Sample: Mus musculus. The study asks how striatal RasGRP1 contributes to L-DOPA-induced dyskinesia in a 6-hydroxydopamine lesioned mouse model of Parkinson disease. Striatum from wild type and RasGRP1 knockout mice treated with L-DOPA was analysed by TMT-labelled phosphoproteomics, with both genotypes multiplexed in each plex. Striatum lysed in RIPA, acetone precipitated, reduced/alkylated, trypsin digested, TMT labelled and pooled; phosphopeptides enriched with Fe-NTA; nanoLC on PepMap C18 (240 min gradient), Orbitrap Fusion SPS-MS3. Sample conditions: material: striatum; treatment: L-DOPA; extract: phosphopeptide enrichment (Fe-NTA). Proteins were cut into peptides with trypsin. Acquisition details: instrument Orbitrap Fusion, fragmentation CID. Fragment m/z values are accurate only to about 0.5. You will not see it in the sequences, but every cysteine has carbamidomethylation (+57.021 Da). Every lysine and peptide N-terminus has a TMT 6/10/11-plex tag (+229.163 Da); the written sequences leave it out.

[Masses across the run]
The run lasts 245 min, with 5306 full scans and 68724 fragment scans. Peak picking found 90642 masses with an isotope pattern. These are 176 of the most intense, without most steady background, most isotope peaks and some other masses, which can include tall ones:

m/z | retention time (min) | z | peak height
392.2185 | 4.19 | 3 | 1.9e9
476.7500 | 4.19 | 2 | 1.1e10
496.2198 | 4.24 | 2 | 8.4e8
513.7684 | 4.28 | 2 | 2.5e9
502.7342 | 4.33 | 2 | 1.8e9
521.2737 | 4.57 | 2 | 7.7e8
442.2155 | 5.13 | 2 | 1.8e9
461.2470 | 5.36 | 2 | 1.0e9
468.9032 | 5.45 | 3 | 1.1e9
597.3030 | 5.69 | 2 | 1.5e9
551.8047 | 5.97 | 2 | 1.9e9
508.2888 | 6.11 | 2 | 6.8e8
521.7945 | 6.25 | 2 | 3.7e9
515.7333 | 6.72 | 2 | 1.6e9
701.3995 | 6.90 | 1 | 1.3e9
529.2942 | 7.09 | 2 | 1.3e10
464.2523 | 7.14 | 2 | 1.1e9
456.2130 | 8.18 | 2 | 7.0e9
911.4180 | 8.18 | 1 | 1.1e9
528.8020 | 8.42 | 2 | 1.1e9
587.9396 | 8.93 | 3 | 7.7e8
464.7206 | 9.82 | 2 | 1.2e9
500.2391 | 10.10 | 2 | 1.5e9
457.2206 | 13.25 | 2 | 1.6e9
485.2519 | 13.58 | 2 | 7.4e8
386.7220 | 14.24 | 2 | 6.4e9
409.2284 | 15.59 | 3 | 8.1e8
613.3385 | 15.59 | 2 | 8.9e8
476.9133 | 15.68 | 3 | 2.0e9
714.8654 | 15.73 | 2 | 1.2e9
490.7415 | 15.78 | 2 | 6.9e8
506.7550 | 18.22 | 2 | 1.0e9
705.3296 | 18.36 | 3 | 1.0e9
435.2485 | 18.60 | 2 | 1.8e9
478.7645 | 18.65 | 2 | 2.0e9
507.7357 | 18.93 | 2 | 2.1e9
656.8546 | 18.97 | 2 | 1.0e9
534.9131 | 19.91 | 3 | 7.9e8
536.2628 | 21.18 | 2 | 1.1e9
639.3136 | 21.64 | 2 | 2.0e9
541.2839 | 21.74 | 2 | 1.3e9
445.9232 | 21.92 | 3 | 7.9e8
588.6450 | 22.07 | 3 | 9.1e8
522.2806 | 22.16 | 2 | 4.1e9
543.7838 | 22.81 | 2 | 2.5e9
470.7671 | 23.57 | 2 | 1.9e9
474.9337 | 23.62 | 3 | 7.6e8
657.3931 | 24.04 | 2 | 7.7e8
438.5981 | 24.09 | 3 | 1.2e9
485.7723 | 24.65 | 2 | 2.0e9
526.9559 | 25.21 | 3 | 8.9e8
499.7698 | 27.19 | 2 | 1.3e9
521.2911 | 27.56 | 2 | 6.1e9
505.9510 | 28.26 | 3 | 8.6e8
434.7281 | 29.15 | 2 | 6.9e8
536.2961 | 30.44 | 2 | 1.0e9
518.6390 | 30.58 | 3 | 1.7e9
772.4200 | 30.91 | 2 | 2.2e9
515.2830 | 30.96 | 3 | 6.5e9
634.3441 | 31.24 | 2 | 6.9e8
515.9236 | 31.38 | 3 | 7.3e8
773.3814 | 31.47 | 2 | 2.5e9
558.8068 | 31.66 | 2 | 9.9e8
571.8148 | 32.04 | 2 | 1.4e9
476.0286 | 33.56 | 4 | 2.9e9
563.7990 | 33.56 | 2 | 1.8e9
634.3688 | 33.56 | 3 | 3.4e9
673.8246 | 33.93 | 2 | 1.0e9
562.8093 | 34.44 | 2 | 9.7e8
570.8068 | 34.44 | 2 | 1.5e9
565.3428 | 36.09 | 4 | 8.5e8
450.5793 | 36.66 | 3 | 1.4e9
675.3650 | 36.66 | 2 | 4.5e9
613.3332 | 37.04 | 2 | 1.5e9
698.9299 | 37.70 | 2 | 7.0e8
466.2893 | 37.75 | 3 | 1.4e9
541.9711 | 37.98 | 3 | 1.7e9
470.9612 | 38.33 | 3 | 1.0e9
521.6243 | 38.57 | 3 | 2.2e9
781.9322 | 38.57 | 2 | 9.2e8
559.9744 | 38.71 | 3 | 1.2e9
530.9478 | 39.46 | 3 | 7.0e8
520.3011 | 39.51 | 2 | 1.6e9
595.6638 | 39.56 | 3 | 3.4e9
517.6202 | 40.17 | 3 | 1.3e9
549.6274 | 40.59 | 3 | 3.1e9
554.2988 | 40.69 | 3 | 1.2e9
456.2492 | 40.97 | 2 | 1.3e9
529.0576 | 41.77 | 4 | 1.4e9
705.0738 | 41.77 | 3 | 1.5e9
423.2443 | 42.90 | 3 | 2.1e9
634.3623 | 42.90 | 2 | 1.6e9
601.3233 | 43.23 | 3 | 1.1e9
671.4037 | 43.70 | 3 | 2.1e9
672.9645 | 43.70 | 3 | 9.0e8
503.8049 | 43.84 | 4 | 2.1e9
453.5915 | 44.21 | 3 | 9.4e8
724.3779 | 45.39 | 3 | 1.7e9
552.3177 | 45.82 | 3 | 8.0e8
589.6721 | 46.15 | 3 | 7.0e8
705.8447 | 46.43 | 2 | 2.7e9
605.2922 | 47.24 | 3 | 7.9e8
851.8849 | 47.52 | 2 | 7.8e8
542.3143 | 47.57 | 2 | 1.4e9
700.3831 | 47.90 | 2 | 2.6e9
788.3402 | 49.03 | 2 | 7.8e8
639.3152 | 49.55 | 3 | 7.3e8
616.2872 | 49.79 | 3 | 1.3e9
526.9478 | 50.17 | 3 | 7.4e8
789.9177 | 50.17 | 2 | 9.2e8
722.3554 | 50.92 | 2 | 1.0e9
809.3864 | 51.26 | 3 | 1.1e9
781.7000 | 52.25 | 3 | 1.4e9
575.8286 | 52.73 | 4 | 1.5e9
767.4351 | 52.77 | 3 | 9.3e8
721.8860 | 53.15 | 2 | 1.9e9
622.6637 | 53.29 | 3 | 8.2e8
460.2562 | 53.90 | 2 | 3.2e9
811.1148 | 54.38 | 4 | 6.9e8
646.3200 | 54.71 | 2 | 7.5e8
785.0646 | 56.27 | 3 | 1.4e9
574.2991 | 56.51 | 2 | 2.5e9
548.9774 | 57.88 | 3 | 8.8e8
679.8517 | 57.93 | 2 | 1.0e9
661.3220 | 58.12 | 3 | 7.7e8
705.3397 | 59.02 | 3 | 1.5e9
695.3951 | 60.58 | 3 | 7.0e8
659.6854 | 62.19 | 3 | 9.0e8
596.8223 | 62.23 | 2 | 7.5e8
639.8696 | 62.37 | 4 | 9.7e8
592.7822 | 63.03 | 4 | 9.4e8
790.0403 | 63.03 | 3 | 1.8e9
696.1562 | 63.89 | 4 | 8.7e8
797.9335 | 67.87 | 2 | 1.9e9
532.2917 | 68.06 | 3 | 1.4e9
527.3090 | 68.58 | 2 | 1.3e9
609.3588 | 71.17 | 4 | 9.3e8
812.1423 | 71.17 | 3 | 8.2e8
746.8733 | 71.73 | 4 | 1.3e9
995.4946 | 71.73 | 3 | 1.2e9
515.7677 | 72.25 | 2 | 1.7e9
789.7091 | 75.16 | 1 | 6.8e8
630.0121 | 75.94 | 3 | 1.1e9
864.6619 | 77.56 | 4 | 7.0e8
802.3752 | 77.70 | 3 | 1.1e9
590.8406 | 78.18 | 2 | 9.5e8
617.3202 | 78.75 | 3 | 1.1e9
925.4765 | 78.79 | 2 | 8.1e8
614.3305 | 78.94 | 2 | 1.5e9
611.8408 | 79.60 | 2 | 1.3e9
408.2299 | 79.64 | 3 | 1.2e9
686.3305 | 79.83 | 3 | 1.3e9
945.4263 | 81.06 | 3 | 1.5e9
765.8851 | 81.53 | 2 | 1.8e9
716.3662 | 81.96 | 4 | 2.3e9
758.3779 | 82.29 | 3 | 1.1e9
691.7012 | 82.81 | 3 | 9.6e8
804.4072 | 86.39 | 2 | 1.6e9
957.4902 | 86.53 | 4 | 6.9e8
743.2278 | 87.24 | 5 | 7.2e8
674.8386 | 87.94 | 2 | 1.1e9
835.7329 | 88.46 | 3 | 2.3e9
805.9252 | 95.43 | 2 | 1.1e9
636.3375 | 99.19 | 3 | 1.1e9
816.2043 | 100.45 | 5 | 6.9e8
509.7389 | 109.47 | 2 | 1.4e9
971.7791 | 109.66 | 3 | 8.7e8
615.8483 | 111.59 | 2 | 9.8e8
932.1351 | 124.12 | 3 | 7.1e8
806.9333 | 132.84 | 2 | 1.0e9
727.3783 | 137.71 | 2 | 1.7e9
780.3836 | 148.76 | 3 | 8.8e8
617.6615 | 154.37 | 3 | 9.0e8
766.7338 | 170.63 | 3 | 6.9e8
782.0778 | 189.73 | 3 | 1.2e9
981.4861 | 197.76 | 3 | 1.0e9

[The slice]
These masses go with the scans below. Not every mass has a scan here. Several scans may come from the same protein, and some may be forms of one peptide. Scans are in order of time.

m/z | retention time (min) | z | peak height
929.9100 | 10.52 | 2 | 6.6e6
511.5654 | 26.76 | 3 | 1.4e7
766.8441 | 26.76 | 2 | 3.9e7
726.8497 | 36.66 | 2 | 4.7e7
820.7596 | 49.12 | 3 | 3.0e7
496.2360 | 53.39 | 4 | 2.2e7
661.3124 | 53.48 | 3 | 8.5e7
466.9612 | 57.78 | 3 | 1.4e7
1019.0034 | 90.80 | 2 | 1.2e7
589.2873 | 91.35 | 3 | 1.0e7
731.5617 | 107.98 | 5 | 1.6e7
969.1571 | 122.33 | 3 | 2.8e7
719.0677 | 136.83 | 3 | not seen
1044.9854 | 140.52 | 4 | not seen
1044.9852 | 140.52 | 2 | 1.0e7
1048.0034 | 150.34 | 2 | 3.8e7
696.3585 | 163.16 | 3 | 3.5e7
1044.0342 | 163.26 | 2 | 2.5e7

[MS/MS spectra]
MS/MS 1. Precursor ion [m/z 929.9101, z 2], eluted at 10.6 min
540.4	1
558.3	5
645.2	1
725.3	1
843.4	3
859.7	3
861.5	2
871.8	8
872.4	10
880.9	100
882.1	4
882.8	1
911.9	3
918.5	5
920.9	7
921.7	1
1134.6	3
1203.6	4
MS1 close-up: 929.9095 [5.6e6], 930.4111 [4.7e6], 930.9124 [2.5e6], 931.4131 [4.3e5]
Matched peaks: 558.3 (y5) | 725.3 (y6) | 918.5 (b7) | 1134.6 (b9) | 843.4 (y8-H3PO4) | 1203.6 (b10-H3PO4) | 880.9 (p-H3PO4++) | 920.9 (p-H2O++)
Hits:
- SSGGREDSES(+79.97)PGTQR (toss-up)

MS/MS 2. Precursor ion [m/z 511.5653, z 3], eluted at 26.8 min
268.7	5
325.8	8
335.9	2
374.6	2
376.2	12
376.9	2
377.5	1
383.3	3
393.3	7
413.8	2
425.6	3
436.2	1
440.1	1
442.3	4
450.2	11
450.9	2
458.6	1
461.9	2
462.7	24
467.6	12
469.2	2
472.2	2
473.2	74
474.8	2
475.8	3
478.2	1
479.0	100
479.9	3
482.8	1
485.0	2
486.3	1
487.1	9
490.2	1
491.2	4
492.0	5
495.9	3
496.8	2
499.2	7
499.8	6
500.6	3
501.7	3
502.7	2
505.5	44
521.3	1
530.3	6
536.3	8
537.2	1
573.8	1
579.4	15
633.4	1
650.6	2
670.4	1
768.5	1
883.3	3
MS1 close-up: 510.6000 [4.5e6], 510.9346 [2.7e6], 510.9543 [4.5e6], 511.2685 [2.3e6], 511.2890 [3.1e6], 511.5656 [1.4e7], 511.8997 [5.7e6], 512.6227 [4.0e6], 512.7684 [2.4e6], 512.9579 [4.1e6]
Matched peaks: 376.2 (y1) | 536.3 (y2) | 268.7 (y2++) | 325.8 (y3++) | 383.3 (y4++) | 473.2 (b2) | 883.3 (b5) | 442.3 (b5++) | 499.2 (b6++) | 670.4 (b4-H3PO4) | 335.9 (b4-H3PO4++) | 393.3 (b5-H3PO4++) | 450.2 (b6-H3PO4++) | 530.3 (b7-H3PO4++) | 579.4 (b7++ or y7-H2O++) | 479.0 (p-H3PO4+++) | 505.5 (p-H2O+++) | 537.2 (y2 M+1)
Hits:
- QDS(+79.97)QDNCK (near certain)

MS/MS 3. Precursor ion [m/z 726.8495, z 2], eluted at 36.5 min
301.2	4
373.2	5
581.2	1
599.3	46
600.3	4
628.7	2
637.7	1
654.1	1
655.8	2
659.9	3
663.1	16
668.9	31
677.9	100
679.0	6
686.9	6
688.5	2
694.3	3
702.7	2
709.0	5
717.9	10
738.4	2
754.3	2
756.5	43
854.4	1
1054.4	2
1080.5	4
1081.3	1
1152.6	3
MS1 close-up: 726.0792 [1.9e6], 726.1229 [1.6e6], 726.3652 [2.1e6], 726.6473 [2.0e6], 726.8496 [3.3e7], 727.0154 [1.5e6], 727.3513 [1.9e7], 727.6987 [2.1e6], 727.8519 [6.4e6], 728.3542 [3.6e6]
Matched peaks: 373.2 (y3) | 599.3 (y5) | 1152.6 (y10) | 301.2 (b1) | 854.4 (b6) | 1080.5 (b8) | 1054.4 (y10-H3PO4) | 756.5 (b6-H3PO4) | 677.9 (p-H3PO4++) | 717.9 (p-H2O++) | 600.3 (y5 M+1) | 1081.3 (b8 M+1)
Hits:
- APSTST(+79.97)PEPTR (toss-up)
- APSTS(+79.97)TPEPTR (long shot)
- APS(+79.97)TSTPEPTR (long shot)
- APST(+79.97)STPEPTR (long shot)
The fragments leave the site open.

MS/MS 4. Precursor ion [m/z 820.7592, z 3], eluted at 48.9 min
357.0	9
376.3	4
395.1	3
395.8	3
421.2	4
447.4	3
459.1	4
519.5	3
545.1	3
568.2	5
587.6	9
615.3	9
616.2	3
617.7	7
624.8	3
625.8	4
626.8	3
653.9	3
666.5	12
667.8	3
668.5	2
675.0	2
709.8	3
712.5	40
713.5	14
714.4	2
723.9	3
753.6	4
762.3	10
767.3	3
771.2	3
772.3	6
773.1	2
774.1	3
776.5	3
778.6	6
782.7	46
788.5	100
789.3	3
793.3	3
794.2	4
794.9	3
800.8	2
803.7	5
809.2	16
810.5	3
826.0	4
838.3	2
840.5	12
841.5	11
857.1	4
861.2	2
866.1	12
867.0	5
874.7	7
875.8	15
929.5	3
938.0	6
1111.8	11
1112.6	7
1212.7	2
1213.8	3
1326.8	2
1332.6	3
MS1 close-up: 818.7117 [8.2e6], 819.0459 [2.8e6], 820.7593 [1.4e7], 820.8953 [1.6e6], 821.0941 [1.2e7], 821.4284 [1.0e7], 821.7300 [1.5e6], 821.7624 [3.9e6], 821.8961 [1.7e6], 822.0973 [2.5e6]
Matched peaks: 376.3 (y1) | 447.4 (y2) | 615.3 (y4) | 712.5 (y5) | 357.0 (y5++) | 1111.8 (y9) | 1212.7 (y10) | 1326.8 (y11) | 587.6 (b3) | 624.8 (b9++) | 723.9 (b11++) | 675.0 (b11-H3PO4++) | 826.0 (b14-H3PO4++) | 866.1 (b14-H2O++) | 874.7 (b15-H3PO4++) | 666.5 (b4-H2O or b10-H2O++) | 762.3 (y13++ or b13-H3PO4++) | 840.5 (y6 or b6-H3PO4) | 788.5 (p-H3PO4+++) | 616.2 (y4 M+1) | 1112.6 (y9 M+1)
Hits:
- NSRPSS(+79.97)PVNTPSSQPPAAK (likely)
- NSRPS(+79.97)SPVNTPSSQPPAAK (long shot)
- NS(+79.97)RPSSPVNTPSSQPPAAK (long shot)
The fragments leave the site open.

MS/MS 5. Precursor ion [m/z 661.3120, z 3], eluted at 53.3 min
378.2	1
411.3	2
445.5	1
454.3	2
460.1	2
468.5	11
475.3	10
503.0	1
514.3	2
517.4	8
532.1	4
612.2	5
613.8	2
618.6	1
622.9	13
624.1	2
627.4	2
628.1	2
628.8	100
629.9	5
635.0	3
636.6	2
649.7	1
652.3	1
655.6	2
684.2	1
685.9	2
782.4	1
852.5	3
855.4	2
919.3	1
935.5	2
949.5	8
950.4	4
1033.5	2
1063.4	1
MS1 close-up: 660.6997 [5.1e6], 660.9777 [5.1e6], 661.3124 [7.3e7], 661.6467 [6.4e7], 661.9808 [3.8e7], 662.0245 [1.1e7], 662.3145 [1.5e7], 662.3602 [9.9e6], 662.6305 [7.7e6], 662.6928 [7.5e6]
Matched peaks: 852.5 (y7) | 949.5 (y8) | 475.3 (y8++) | 685.9 (y12++) | 612.2 (b3) | 517.4 (b7++) | 514.3 (b3-H3PO4) | 627.4 (b4-H3PO4) | 411.3 (b6-H3PO4++) | 935.5 (b7-H3PO4) | 468.5 (b7-H3PO4++) | 628.8 (p-H3PO4+++) | 655.6 (p-H2O+++) | 950.4 (y8 M+1)
Hits:
- TNS(+79.97)IGHNPPHWGAER (very likely)
- T(+79.97)NSIGHNPPHWGAER (long shot)
The fragments leave the site open.

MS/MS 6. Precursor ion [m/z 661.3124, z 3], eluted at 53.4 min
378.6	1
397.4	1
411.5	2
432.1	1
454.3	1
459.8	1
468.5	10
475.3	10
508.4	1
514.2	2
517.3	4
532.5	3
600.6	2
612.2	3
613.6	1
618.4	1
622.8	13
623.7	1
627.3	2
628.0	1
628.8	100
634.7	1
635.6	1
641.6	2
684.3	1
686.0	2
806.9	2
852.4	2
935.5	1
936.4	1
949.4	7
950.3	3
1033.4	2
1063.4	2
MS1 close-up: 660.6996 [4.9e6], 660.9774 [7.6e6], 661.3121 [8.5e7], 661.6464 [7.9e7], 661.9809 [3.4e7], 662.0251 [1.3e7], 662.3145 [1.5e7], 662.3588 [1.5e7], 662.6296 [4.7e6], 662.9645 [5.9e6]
The same precursor as scan 5 and at about the same time. Shared peaks include that scan's b3, y7, y8, y8++ and y12++.
Matched peaks: 852.4 (y7) | 949.4 (y8) | 475.3 (y8++) | 532.5 (y9++) | 686.0 (y12++) | 612.2 (b3) | 935.5 (b7-H3PO4) | 468.5 (b7-H3PO4++) | 628.8 (p-H3PO4+++) | 936.4 (b7-H3PO4 M+1) | 950.3 (y8 M+1)
Hits:
- TNS(+79.97)IGHNPPHWGAER (toss-up)
- T(+79.97)NSIGHNPPHWGAER (toss-up)
The fragments leave the site open.

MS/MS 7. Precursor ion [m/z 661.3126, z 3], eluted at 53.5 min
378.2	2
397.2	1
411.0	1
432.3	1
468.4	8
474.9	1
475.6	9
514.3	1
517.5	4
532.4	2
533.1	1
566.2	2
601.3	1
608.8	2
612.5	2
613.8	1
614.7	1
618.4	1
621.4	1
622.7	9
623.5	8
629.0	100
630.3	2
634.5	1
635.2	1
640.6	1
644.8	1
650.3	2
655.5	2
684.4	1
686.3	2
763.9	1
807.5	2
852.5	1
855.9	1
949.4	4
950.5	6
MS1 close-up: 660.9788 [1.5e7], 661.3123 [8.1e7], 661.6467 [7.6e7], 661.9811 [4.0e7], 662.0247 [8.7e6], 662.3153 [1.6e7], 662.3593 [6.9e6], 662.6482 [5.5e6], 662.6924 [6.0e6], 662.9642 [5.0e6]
The same precursor as scan 5 and at about the same time. Shared peaks include that scan's b3, y8, y8++ and y12++.
Matched peaks: 949.4 (y8) | 475.6 (y8++) | 686.3 (y12++) | 612.5 (b3) | 468.4 (b7-H3PO4++) | 629.0 (p-H3PO4+++) | 655.5 (p-H2O+++)
Hits:
- TNS(+79.97)IGHNPPHWGAER (toss-up)
- T(+79.97)NSIGHNPPHWGAER (toss-up)
The fragments leave the site open.

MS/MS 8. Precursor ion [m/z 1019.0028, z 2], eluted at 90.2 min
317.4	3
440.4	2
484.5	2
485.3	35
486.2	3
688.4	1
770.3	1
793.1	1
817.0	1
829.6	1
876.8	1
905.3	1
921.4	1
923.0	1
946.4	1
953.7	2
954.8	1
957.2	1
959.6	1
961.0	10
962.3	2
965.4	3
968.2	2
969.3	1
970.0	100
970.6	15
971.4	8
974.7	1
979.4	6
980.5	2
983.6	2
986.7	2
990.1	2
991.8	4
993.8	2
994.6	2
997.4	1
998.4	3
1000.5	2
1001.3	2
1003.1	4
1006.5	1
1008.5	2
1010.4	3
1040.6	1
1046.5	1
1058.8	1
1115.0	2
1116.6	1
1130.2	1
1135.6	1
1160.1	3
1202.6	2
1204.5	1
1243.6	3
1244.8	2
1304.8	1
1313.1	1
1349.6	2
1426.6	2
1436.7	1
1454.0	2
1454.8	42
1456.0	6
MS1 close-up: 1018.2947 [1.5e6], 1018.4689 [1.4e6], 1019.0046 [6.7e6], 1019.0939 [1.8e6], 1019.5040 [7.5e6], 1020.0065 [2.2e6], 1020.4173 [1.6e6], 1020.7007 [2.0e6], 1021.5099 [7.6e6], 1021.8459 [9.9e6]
Matched peaks: 1454.8 (y15) | 317.4 (b1) | 1243.6 (y13-NH3) | 970.6 (b8-H3PO4) | 485.3 (b3-H3PO4 or y10++) | 970.0 (p-H3PO4++) | 1010.4 (p-H2O++) | 971.4 (b8-H3PO4 M+1) | 1244.8 (y13-NH3 M+1)
Hits:
- SVS(+79.97)PPGYAAQTAASPAPR (very likely)
- S(+79.97)VSPPGYAAQTAASPAPR (long shot)
The fragments leave the site open.

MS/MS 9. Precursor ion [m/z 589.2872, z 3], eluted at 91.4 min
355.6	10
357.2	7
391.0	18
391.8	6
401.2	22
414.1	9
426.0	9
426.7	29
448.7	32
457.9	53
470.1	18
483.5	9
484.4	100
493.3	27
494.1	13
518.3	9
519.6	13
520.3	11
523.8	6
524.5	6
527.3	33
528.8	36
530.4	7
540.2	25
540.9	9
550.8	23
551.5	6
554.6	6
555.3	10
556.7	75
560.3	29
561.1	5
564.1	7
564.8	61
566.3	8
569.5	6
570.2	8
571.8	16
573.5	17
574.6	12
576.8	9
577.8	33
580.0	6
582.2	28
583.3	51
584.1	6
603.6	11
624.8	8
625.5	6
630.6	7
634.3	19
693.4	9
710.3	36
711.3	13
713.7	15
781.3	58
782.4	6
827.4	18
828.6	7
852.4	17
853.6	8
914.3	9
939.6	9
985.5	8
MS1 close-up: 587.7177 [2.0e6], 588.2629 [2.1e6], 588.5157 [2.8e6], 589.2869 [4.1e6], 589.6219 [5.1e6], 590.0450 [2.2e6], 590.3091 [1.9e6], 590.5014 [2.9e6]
Matched peaks: 401.2 (y3) | 582.2 (y4) | 710.3 (y5) | 355.6 (y5++) | 781.3 (y6) | 391.0 (y6++) | 852.4 (y7) | 426.7 (y7++) | 470.1 (y8++) | 827.4 (b5) | 457.9 (b6++) | 985.5 (b7) | 493.3 (b7++) | 528.8 (b8++) | 448.7 (b6-H2O++) | 634.3 (b10-H3PO4++) | 484.4 (b7-H2O++ or y4-H3PO4) | 527.3 (b3 or y9++) | 556.7 (p-H3PO4+++) | 583.3 (p-H2O+++) | 711.3 (y5 M+1) | 782.4 (y6 M+1) | 828.6 (b5 M+1)
Hits:
- PVTWNSAAQT(+79.97)PER (near certain)

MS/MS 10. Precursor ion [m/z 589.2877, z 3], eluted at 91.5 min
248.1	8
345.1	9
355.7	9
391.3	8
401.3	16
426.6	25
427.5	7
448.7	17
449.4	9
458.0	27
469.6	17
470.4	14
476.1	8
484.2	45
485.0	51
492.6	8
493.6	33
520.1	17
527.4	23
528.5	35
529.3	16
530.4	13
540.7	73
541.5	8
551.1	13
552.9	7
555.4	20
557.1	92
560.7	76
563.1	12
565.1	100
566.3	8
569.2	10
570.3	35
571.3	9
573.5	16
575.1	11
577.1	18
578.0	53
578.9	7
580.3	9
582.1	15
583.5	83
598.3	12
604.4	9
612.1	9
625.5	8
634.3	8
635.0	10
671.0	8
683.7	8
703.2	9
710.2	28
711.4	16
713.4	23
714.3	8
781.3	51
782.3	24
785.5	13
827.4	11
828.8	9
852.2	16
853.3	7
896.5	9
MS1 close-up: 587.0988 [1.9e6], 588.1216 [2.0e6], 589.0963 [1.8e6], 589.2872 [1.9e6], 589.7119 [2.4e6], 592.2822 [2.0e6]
The same precursor as scan 9 and at about the same time. The peaks in common include that scan's b6++, b7++, y3, y4, y5, y6, y6++ and y7.
Matched peaks: 401.3 (y3) | 582.1 (y4) | 710.2 (y5) | 781.3 (y6) | 391.3 (y6++) | 852.2 (y7) | 671.0 (y11++) | 713.4 (b4) | 827.4 (b5) | 458.0 (b6++) | 493.6 (b7++) | 634.3 (b10-H3PO4++) | 484.2 (y4-H3PO4 or b7-H2O++) | 527.4 (b3 or y9++) | 557.1 (p-H3PO4+++) | 583.5 (p-H2O+++) | 714.3 (b4 M+1) | 782.3 (y6 M+1) | 853.3 (y7 M+1)
Hits:
- PVTWNSAAQT(+79.97)PER (near certain)

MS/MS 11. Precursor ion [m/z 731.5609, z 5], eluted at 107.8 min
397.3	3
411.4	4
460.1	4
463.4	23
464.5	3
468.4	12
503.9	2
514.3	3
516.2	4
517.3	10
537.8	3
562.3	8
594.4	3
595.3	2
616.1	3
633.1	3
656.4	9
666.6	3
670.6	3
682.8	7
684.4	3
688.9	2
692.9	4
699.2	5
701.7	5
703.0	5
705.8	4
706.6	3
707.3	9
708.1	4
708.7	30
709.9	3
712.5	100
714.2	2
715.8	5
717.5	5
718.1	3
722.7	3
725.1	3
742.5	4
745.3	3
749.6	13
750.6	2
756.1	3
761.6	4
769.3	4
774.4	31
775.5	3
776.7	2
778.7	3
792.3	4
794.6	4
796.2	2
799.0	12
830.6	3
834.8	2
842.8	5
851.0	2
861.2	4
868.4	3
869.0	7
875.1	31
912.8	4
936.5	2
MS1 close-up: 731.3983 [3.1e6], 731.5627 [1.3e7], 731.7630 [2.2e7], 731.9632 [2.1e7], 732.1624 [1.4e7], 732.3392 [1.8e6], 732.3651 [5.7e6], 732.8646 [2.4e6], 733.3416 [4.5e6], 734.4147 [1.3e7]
Matched peaks: 463.4 (y2) | 562.3 (y3) | 514.3 (b3-H3PO4) | 707.3 (b4-H2O) | 468.4 (b7-H3PO4++) | 464.5 (y2 M+1) | 708.1 (b4-H2O M+1)
Hits:
- T(+79.97)NSIGHNPPHWGAERPFYN(+0.98)HLGGNQVSK (long shot)
- T(+79.97)NSIGHN(+0.98)PPHWGAERPFYNHLGGNQVSK (long shot)
- T(+79.97)NSIGHNPPHWGAERPFYNHLGGN(+0.98)QVSK (long shot)

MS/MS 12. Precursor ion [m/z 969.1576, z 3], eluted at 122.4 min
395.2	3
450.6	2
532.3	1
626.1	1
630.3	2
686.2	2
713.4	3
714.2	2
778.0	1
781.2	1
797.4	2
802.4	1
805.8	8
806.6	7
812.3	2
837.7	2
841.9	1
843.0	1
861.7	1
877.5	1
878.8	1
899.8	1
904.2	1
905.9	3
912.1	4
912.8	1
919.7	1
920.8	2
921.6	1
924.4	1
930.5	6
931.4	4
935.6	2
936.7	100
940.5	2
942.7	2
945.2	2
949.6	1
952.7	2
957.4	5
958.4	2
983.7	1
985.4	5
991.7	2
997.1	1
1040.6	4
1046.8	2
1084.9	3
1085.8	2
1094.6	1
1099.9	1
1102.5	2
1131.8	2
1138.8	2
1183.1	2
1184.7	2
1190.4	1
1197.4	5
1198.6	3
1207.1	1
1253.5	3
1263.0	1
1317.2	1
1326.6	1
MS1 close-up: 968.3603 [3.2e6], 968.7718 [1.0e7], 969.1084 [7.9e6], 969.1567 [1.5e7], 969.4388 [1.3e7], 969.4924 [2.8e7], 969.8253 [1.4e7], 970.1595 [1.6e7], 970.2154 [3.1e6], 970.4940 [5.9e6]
Matched peaks: 985.4 (y9) | 1197.4 (y11) | 1184.7 (b10) | 812.3 (y13-H3PO4++) | 713.4 (b5-H2O) | 805.8 (b12-H3PO4++) | 912.1 (b14-H3PO4++) | 936.7 (p-H3PO4+++) | 714.2 (b5-H2O M+1) | 1198.6 (y11 M+1)
Hits:
- LSSLTAPVGEKS(+79.97)PDSTSPSYSTR (very likely)

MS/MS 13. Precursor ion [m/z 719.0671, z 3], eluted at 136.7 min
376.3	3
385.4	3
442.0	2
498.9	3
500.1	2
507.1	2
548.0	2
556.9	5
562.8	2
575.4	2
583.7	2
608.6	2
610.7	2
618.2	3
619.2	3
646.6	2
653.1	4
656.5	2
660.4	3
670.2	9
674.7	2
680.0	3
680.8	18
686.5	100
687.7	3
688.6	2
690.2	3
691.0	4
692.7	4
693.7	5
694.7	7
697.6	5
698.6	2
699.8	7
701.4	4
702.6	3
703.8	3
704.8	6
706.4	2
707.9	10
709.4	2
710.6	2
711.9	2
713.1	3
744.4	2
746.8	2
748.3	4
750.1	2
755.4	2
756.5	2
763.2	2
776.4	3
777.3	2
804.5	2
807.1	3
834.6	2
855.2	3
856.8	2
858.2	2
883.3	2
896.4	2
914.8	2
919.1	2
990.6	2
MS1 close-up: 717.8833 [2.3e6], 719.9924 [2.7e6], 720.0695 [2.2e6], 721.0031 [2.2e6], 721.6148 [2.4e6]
Matched peaks: 660.4 (y6) | 990.6 (y9) | 691.0 (b8++) | 385.4 (b3-H3PO4++) | 442.0 (b4-H3PO4++) | 498.9 (b5-H3PO4++) | 686.5 (p-H3PO4+++)
Hits:
- LKS(+79.97)LNANTDITSLAR (toss-up)

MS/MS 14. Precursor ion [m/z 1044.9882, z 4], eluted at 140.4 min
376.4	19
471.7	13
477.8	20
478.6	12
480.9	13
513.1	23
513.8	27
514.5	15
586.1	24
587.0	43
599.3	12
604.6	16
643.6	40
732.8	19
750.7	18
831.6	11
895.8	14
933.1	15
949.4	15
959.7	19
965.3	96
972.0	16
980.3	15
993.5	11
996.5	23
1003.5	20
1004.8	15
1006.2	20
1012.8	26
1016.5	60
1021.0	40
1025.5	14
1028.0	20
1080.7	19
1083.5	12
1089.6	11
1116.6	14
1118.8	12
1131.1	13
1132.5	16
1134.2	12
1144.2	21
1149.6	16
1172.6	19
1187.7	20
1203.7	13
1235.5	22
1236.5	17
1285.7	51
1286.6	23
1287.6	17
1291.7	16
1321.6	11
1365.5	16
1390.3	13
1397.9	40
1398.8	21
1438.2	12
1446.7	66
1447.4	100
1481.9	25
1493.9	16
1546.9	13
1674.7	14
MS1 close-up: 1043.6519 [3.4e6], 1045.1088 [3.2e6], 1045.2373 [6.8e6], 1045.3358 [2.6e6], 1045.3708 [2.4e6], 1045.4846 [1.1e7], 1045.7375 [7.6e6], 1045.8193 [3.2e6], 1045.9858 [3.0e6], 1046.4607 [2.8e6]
Matched peaks: 376.4 (y1) | 604.6 (y3) | 831.6 (y5) | 959.7 (y6) | 1132.5 (y16++) | 1446.7 (y22++) | 477.8 (b6++) | 1025.5 (b7) | 1172.6 (b8) | 587.0 (b8++) | 1285.7 (b9) | 643.6 (b9++) | 1397.9 (y21++ or y22-H3PO4++) | 1481.9 (b23++ or y11-NH3) | 1021.0 (p-H3PO4++++) | 1286.6 (b9 M+1)
Hits:
- LHESEEAFIPDDSSQYRT(+79.97)PS(+79.97)PGEQQQVQEVK (long shot)
- LHESEEAFIPDDS(+79.97)SQYRTPS(+79.97)PGEQQQVQEVK (long shot)
- LHESEEAFIPDDSS(+79.97)QYRTPS(+79.97)PGEQQQVQEVK (long shot)
- LHESEEAFIPDDS(+79.97)SQYRT(+79.97)PSPGEQQQVQEVK (long shot)
The fragments leave the site open.

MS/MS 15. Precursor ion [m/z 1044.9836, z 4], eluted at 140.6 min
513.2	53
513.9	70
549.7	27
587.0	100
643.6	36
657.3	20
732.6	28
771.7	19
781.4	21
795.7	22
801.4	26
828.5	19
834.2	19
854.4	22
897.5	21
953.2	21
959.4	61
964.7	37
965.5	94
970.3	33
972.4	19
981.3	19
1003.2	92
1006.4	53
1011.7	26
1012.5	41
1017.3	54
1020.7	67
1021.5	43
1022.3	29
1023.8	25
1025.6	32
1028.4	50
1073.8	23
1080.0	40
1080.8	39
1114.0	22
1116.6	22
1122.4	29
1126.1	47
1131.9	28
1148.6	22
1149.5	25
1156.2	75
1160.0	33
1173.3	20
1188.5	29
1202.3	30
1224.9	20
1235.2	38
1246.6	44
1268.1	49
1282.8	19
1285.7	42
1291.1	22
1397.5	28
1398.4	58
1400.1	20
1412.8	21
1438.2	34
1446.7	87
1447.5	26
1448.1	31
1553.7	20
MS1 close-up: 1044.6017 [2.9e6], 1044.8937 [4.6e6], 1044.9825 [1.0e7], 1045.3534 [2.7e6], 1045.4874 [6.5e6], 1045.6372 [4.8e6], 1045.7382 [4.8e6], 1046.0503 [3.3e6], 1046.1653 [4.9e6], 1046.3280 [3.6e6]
Matched peaks: 732.6 (y4) | 959.4 (y6) | 972.4 (y14++) | 1131.9 (y16++) | 1398.4 (y21++) | 1446.7 (y22++) | 1025.6 (b7) | 513.2 (b7++) | 587.0 (b8++) | 1285.7 (b9) | 643.6 (b9++) | 1073.8 (b25+++) | 1149.5 (b27+++) | 1235.2 (b29+++) | 1268.1 (b30+++) | 1291.1 (b20-H3PO4++) | 1020.7 (p-H3PO4++++)
Hits:
- LHESEEAFIPDDSSQYRT(+79.97)PS(+79.97)PGEQQQVQEVK (long shot)
- LHESEEAFIPDDS(+79.97)SQYRTPS(+79.97)PGEQQQVQEVK (long shot)
- LHESEEAFIPDDSS(+79.97)QYRTPS(+79.97)PGEQQQVQEVK (long shot)
- LHESEEAFIPDDS(+79.97)SQYRT(+79.97)PSPGEQQQVQEVK (long shot)
The fragments leave the site open.

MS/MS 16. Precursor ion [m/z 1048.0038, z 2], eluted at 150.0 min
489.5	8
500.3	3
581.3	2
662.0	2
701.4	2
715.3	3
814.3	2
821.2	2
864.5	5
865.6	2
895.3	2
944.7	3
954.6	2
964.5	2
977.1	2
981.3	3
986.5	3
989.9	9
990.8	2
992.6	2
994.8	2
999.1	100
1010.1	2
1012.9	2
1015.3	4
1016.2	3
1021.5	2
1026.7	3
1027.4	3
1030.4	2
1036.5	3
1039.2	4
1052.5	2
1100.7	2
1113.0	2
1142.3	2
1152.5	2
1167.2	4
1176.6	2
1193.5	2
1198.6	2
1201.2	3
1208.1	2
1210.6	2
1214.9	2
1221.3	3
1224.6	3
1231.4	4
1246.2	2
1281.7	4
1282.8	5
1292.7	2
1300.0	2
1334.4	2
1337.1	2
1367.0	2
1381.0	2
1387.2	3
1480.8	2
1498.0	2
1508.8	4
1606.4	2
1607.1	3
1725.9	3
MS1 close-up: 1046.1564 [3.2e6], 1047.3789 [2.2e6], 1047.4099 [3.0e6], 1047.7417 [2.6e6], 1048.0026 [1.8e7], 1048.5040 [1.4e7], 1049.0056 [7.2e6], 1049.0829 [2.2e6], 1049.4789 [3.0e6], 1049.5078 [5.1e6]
Matched peaks: 489.5 (y2) | 864.5 (y5) | 1036.5 (y7) | 1281.7 (y10) | 814.3 (b5) | 1231.4 (b10) | 500.3 (b3-H3PO4) | 581.3 (b3-NH3) | 1508.8 (b13-H3PO4) | 999.1 (p-H3PO4++) | 865.6 (y5 M+1)
Hits:
- S(+79.97)NSSEASSGDFLDLK (toss-up)
- SNS(+79.97)SEASSGDFLDLK (long shot)
- SNSS(+79.97)EASSGDFLDLK (long shot)
The fragments leave the site open.

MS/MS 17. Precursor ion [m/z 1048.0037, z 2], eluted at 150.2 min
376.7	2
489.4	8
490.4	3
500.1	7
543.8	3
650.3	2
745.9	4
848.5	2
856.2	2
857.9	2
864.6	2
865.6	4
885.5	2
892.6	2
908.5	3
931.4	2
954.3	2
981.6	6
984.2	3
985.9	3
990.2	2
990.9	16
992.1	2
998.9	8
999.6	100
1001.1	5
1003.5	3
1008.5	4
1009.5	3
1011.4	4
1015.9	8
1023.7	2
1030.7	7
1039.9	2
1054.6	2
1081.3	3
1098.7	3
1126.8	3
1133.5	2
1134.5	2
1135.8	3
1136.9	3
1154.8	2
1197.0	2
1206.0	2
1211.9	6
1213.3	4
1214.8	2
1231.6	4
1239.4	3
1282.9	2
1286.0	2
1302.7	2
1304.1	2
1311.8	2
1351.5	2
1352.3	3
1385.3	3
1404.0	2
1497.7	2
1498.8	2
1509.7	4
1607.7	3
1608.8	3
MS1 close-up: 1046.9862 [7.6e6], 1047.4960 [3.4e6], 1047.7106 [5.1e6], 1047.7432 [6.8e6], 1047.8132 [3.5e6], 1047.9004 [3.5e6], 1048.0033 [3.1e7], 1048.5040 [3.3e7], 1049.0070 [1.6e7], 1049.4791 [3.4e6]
Matched peaks: 489.4 (y2) | 864.6 (y5) | 885.5 (b6) | 1231.6 (b10) | 500.1 (b3-H3PO4) | 1133.5 (b10-H3PO4) | 998.9 (p-H3PO4++) | 490.4 (y2 M+1) | 1134.5 (b10-H3PO4 M+1)
Hits:
- SNS(+79.97)SEASSGDFLDLK (toss-up)
- S(+79.97)NSSEASSGDFLDLK (long shot)
- SNSS(+79.97)EASSGDFLDLK (long shot)
The fragments leave the site open.

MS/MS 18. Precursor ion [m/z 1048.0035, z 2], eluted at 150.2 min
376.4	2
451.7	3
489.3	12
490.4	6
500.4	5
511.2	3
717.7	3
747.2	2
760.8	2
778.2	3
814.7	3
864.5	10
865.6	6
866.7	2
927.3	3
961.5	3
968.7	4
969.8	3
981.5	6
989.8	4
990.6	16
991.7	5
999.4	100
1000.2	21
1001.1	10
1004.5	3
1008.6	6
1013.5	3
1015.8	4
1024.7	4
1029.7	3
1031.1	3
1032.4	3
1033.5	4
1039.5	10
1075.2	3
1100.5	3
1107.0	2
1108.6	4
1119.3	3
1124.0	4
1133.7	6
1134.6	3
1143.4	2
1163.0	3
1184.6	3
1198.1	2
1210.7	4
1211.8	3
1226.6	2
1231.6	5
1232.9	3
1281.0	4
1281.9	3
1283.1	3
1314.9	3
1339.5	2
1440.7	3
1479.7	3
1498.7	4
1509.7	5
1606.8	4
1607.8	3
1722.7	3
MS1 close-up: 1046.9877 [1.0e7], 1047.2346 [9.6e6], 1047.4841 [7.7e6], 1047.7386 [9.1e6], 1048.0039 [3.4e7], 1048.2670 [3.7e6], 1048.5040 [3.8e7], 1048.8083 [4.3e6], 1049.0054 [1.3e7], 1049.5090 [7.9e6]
Matched peaks: 376.4 (y1) | 489.3 (y2) | 717.7 (y4) | 864.5 (y5) | 1210.7 (y9) | 511.2 (b2) | 1231.6 (b10) | 1606.8 (b13) | 500.4 (b3-H3PO4) | 961.5 (b8-H3PO4) | 1133.7 (b10-H3PO4) | 999.4 (p-H3PO4++) | 865.6 (y5 M+1) | 1134.6 (b10-H3PO4 M+1) | 1211.8 (y9 M+1) | 1607.8 (b13 M+1)
Hits:
- S(+79.97)NSSEASSGDFLDLK (toss-up)
- SNS(+79.97)SEASSGDFLDLK (long shot)
- SNSS(+79.97)EASSGDFLDLK (long shot)
The fragments leave the site open.

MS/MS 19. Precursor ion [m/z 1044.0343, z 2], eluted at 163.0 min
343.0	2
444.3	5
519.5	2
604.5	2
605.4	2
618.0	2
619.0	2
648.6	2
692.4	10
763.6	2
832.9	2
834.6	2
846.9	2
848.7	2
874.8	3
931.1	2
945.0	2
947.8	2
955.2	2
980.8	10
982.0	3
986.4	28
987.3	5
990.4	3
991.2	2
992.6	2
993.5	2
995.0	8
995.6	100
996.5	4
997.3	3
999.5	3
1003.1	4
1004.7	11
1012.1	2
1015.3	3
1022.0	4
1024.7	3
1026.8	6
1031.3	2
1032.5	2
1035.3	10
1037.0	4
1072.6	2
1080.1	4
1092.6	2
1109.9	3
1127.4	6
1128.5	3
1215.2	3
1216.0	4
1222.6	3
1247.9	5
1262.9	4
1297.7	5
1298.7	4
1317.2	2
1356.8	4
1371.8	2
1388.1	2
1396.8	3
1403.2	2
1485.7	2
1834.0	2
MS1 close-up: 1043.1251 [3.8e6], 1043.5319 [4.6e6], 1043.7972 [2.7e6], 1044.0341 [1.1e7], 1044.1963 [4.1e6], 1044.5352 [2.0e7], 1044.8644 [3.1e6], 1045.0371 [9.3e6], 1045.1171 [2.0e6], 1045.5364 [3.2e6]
Matched peaks: 444.3 (b2) | 692.4 (b4) | 1297.7 (y13-H3PO4) | 1072.6 (a8) | 995.0 (p-H3PO4++) | 1035.3 (p-H2O++)
Hits:
- ITFTPS(+79.97)SGISSEVTVPR (long shot)
- ITFTPSS(+79.97)GISSEVTVPR (long shot)
- ITFTPSSGISS(+79.97)EVTVPR (long shot)
- ITFTPSSGIS(+79.97)SEVTVPR (long shot)
The fragments leave the site open.

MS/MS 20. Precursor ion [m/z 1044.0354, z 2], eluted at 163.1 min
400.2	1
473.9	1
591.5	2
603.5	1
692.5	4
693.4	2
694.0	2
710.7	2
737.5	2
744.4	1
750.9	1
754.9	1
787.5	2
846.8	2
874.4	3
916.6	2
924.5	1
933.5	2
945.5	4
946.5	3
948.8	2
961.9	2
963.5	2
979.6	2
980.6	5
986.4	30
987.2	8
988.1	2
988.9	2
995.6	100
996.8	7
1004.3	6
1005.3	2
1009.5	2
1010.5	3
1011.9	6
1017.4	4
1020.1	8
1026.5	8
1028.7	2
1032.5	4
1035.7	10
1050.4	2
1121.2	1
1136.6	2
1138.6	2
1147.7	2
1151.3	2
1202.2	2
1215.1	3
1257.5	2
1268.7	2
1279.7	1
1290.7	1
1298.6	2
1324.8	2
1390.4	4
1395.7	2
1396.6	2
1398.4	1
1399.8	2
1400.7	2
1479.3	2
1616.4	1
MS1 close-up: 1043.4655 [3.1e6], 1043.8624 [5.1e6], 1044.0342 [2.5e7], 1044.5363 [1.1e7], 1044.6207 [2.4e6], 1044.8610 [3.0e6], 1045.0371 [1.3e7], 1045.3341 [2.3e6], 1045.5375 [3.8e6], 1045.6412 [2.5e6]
Matched peaks: 1298.6 (y12) | 1395.7 (y13) | 591.5 (b3) | 692.5 (b4) | 963.5 (b7) | 1026.5 (y10-H3PO4) | 945.5 (b7-H2O) | 693.4 (b4 M+1) | 1396.6 (y13 M+1)
Hits:
- ITFTPSSGIS(+79.97)SEVTVPR (likely)
- ITFTPSS(+79.97)GISSEVTVPR (long shot)
- ITFTPS(+79.97)SGISSEVTVPR (long shot)
The fragments leave the site open.

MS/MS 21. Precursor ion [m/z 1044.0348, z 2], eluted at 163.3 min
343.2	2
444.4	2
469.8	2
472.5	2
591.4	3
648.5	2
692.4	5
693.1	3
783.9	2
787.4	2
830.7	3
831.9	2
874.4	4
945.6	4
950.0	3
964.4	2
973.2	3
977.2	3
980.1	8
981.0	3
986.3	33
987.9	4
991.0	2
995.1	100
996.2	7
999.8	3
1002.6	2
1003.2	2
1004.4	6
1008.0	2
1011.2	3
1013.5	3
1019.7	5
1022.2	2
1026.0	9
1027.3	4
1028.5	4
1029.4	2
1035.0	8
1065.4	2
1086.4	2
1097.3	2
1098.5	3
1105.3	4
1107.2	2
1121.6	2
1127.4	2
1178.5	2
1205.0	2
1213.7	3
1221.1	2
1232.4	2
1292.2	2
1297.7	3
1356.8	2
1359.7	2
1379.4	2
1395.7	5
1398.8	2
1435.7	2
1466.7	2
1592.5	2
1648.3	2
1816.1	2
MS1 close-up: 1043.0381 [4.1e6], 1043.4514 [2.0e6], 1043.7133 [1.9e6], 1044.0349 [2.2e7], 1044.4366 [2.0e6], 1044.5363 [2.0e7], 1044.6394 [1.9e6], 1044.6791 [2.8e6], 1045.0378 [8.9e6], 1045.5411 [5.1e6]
Matched peaks: 472.5 (y4) | 787.4 (y7) | 874.4 (y8) | 1395.7 (y13) | 343.2 (b1) | 444.4 (b2) | 591.4 (b3) | 692.4 (b4) | 1213.7 (b9) | 1297.7 (y13-H3PO4) | 1398.8 (y14-H3PO4) | 945.6 (b7-H3PO4) | 1002.6 (b8-H3PO4) | 995.1 (p-H3PO4++) | 1035.0 (p-H2O++)
Hits:
- ITFTPS(+79.97)SGISSEVTVPR (toss-up)
- ITFTPSS(+79.97)GISSEVTVPR (toss-up)
The fragments leave the site open.

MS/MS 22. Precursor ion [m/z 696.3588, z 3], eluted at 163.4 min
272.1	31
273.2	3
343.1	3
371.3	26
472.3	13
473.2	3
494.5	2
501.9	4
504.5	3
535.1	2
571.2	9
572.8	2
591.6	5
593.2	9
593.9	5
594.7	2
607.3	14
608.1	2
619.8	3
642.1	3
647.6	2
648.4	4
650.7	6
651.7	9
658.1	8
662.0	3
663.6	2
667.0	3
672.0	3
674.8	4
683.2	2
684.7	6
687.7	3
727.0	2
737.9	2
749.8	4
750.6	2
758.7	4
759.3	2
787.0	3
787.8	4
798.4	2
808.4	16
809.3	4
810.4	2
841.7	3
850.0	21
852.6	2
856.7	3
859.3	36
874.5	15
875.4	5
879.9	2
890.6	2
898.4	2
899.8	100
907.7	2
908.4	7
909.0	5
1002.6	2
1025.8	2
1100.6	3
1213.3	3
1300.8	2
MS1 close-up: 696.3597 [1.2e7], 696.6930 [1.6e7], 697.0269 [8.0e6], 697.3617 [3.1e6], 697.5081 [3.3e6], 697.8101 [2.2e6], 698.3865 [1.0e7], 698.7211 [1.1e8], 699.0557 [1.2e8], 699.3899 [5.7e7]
Matched peaks: 272.1 (y2) | 371.3 (y3) | 472.3 (y4) | 571.2 (y5) | 874.5 (y8) | 494.5 (y9++) | 343.1 (b1) | 1100.6 (b8) | 607.3 (b9++) | 808.4 (b13++) | 859.3 (b14++) | 1002.6 (b8-H3PO4) | 501.9 (b8-H3PO4++) | 850.0 (b14-H2O++) | 899.8 (b15-H2O++) | 473.2 (y4 M+1) | 875.4 (y8 M+1)
Hits:
- ITFT(+79.97)PSSGISSEVTVPR (likely)
- ITFTPS(+79.97)SGISSEVTVPR (long shot)
- ITFTPSS(+79.97)GISSEVTVPR (long shot)
The fragments leave the site open.

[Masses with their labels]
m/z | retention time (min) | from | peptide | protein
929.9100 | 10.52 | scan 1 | SSGGREDSES(+79.97)PGTQR (uncertain) | Jpt1, if the peptide is right
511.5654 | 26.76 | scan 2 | QDS(+79.97)QDNCK | Rftn2
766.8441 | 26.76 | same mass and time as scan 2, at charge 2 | QDS(+79.97)QDNCK | Rftn2
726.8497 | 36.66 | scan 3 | APSTST(+79.97)PEPTR (site uncertain) | Enah
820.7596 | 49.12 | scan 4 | NSRPSS(+79.97)PVNTPSSQPPAAK (site uncertain) | Enah
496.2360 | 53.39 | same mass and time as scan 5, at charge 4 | TNS(+79.97)IGHNPPHWGAER (site uncertain) | Adcy5
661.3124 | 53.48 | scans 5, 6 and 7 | TNS(+79.97)IGHNPPHWGAER (site uncertain) | Adcy5
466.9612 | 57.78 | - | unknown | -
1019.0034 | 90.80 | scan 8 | SVS(+79.97)PPGYAAQTAASPAPR (site uncertain) | Adcy5
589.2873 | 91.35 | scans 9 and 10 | PVTWNSAAQT(+79.97)PER | Rftn2
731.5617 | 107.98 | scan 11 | T(+79.97)NSIGHNPPHWGAERPFYN(+0.98)HLGGNQVSK (only a guess) | Adcy5, if the peptide is right
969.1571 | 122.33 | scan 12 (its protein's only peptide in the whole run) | LSSLTAPVGEKS(+79.97)PDSTSPSYSTR | Trappc12 (rests on one peptide)
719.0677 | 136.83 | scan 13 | LKS(+79.97)LNANTDITSLAR (only a guess) | Kifap3, if the peptide is right
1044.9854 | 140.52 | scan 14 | LHESEEAFIPDDSSQYRT(+79.97)PS(+79.97)PGEQQQVQEVK (only a guess) | Small membrane A-kinase anchor protein (Q9CPS8), if the peptide is right
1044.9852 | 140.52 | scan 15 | LHESEEAFIPDDSSQYRT(+79.97)PS(+79.97)PGEQQQVQEVK (only a guess) | Small membrane A-kinase anchor protein (Q9CPS8), if the peptide is right
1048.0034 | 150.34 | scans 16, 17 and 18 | S(+79.97)NSSEASSGDFLDLK (site uncertain) | Jpt1
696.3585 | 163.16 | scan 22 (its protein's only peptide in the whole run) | ITFT(+79.97)PSSGISSEVTVPR (site uncertain) | Tnr (rests on one peptide)
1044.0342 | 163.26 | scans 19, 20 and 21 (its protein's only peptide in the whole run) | ITFTPSSGIS(+79.97)SEVTVPR (uncertain) | Tnr, if the peptide is right (rests on one peptide)

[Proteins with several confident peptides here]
- Scans 2, 9 and 10: 2 peptides of Raftlin-2 (Rftn2, Q8CHX7). These scans cover residues 187-194 and 399-411 of its 500 residues.
- Scans 3 and 4: 2 peptides of Protein enabled homolog (Enah, Q03173). These scans cover residues 350-368 and 716-726 of its 802 residues.
- Scans 5, 6, 7 and 8: 2 peptides of Adenylate cyclase type 5 (Adcy5, P84309). These scans cover residues 6-23 and 665-679 of its 1262 residues. Scan 11 may belong here too.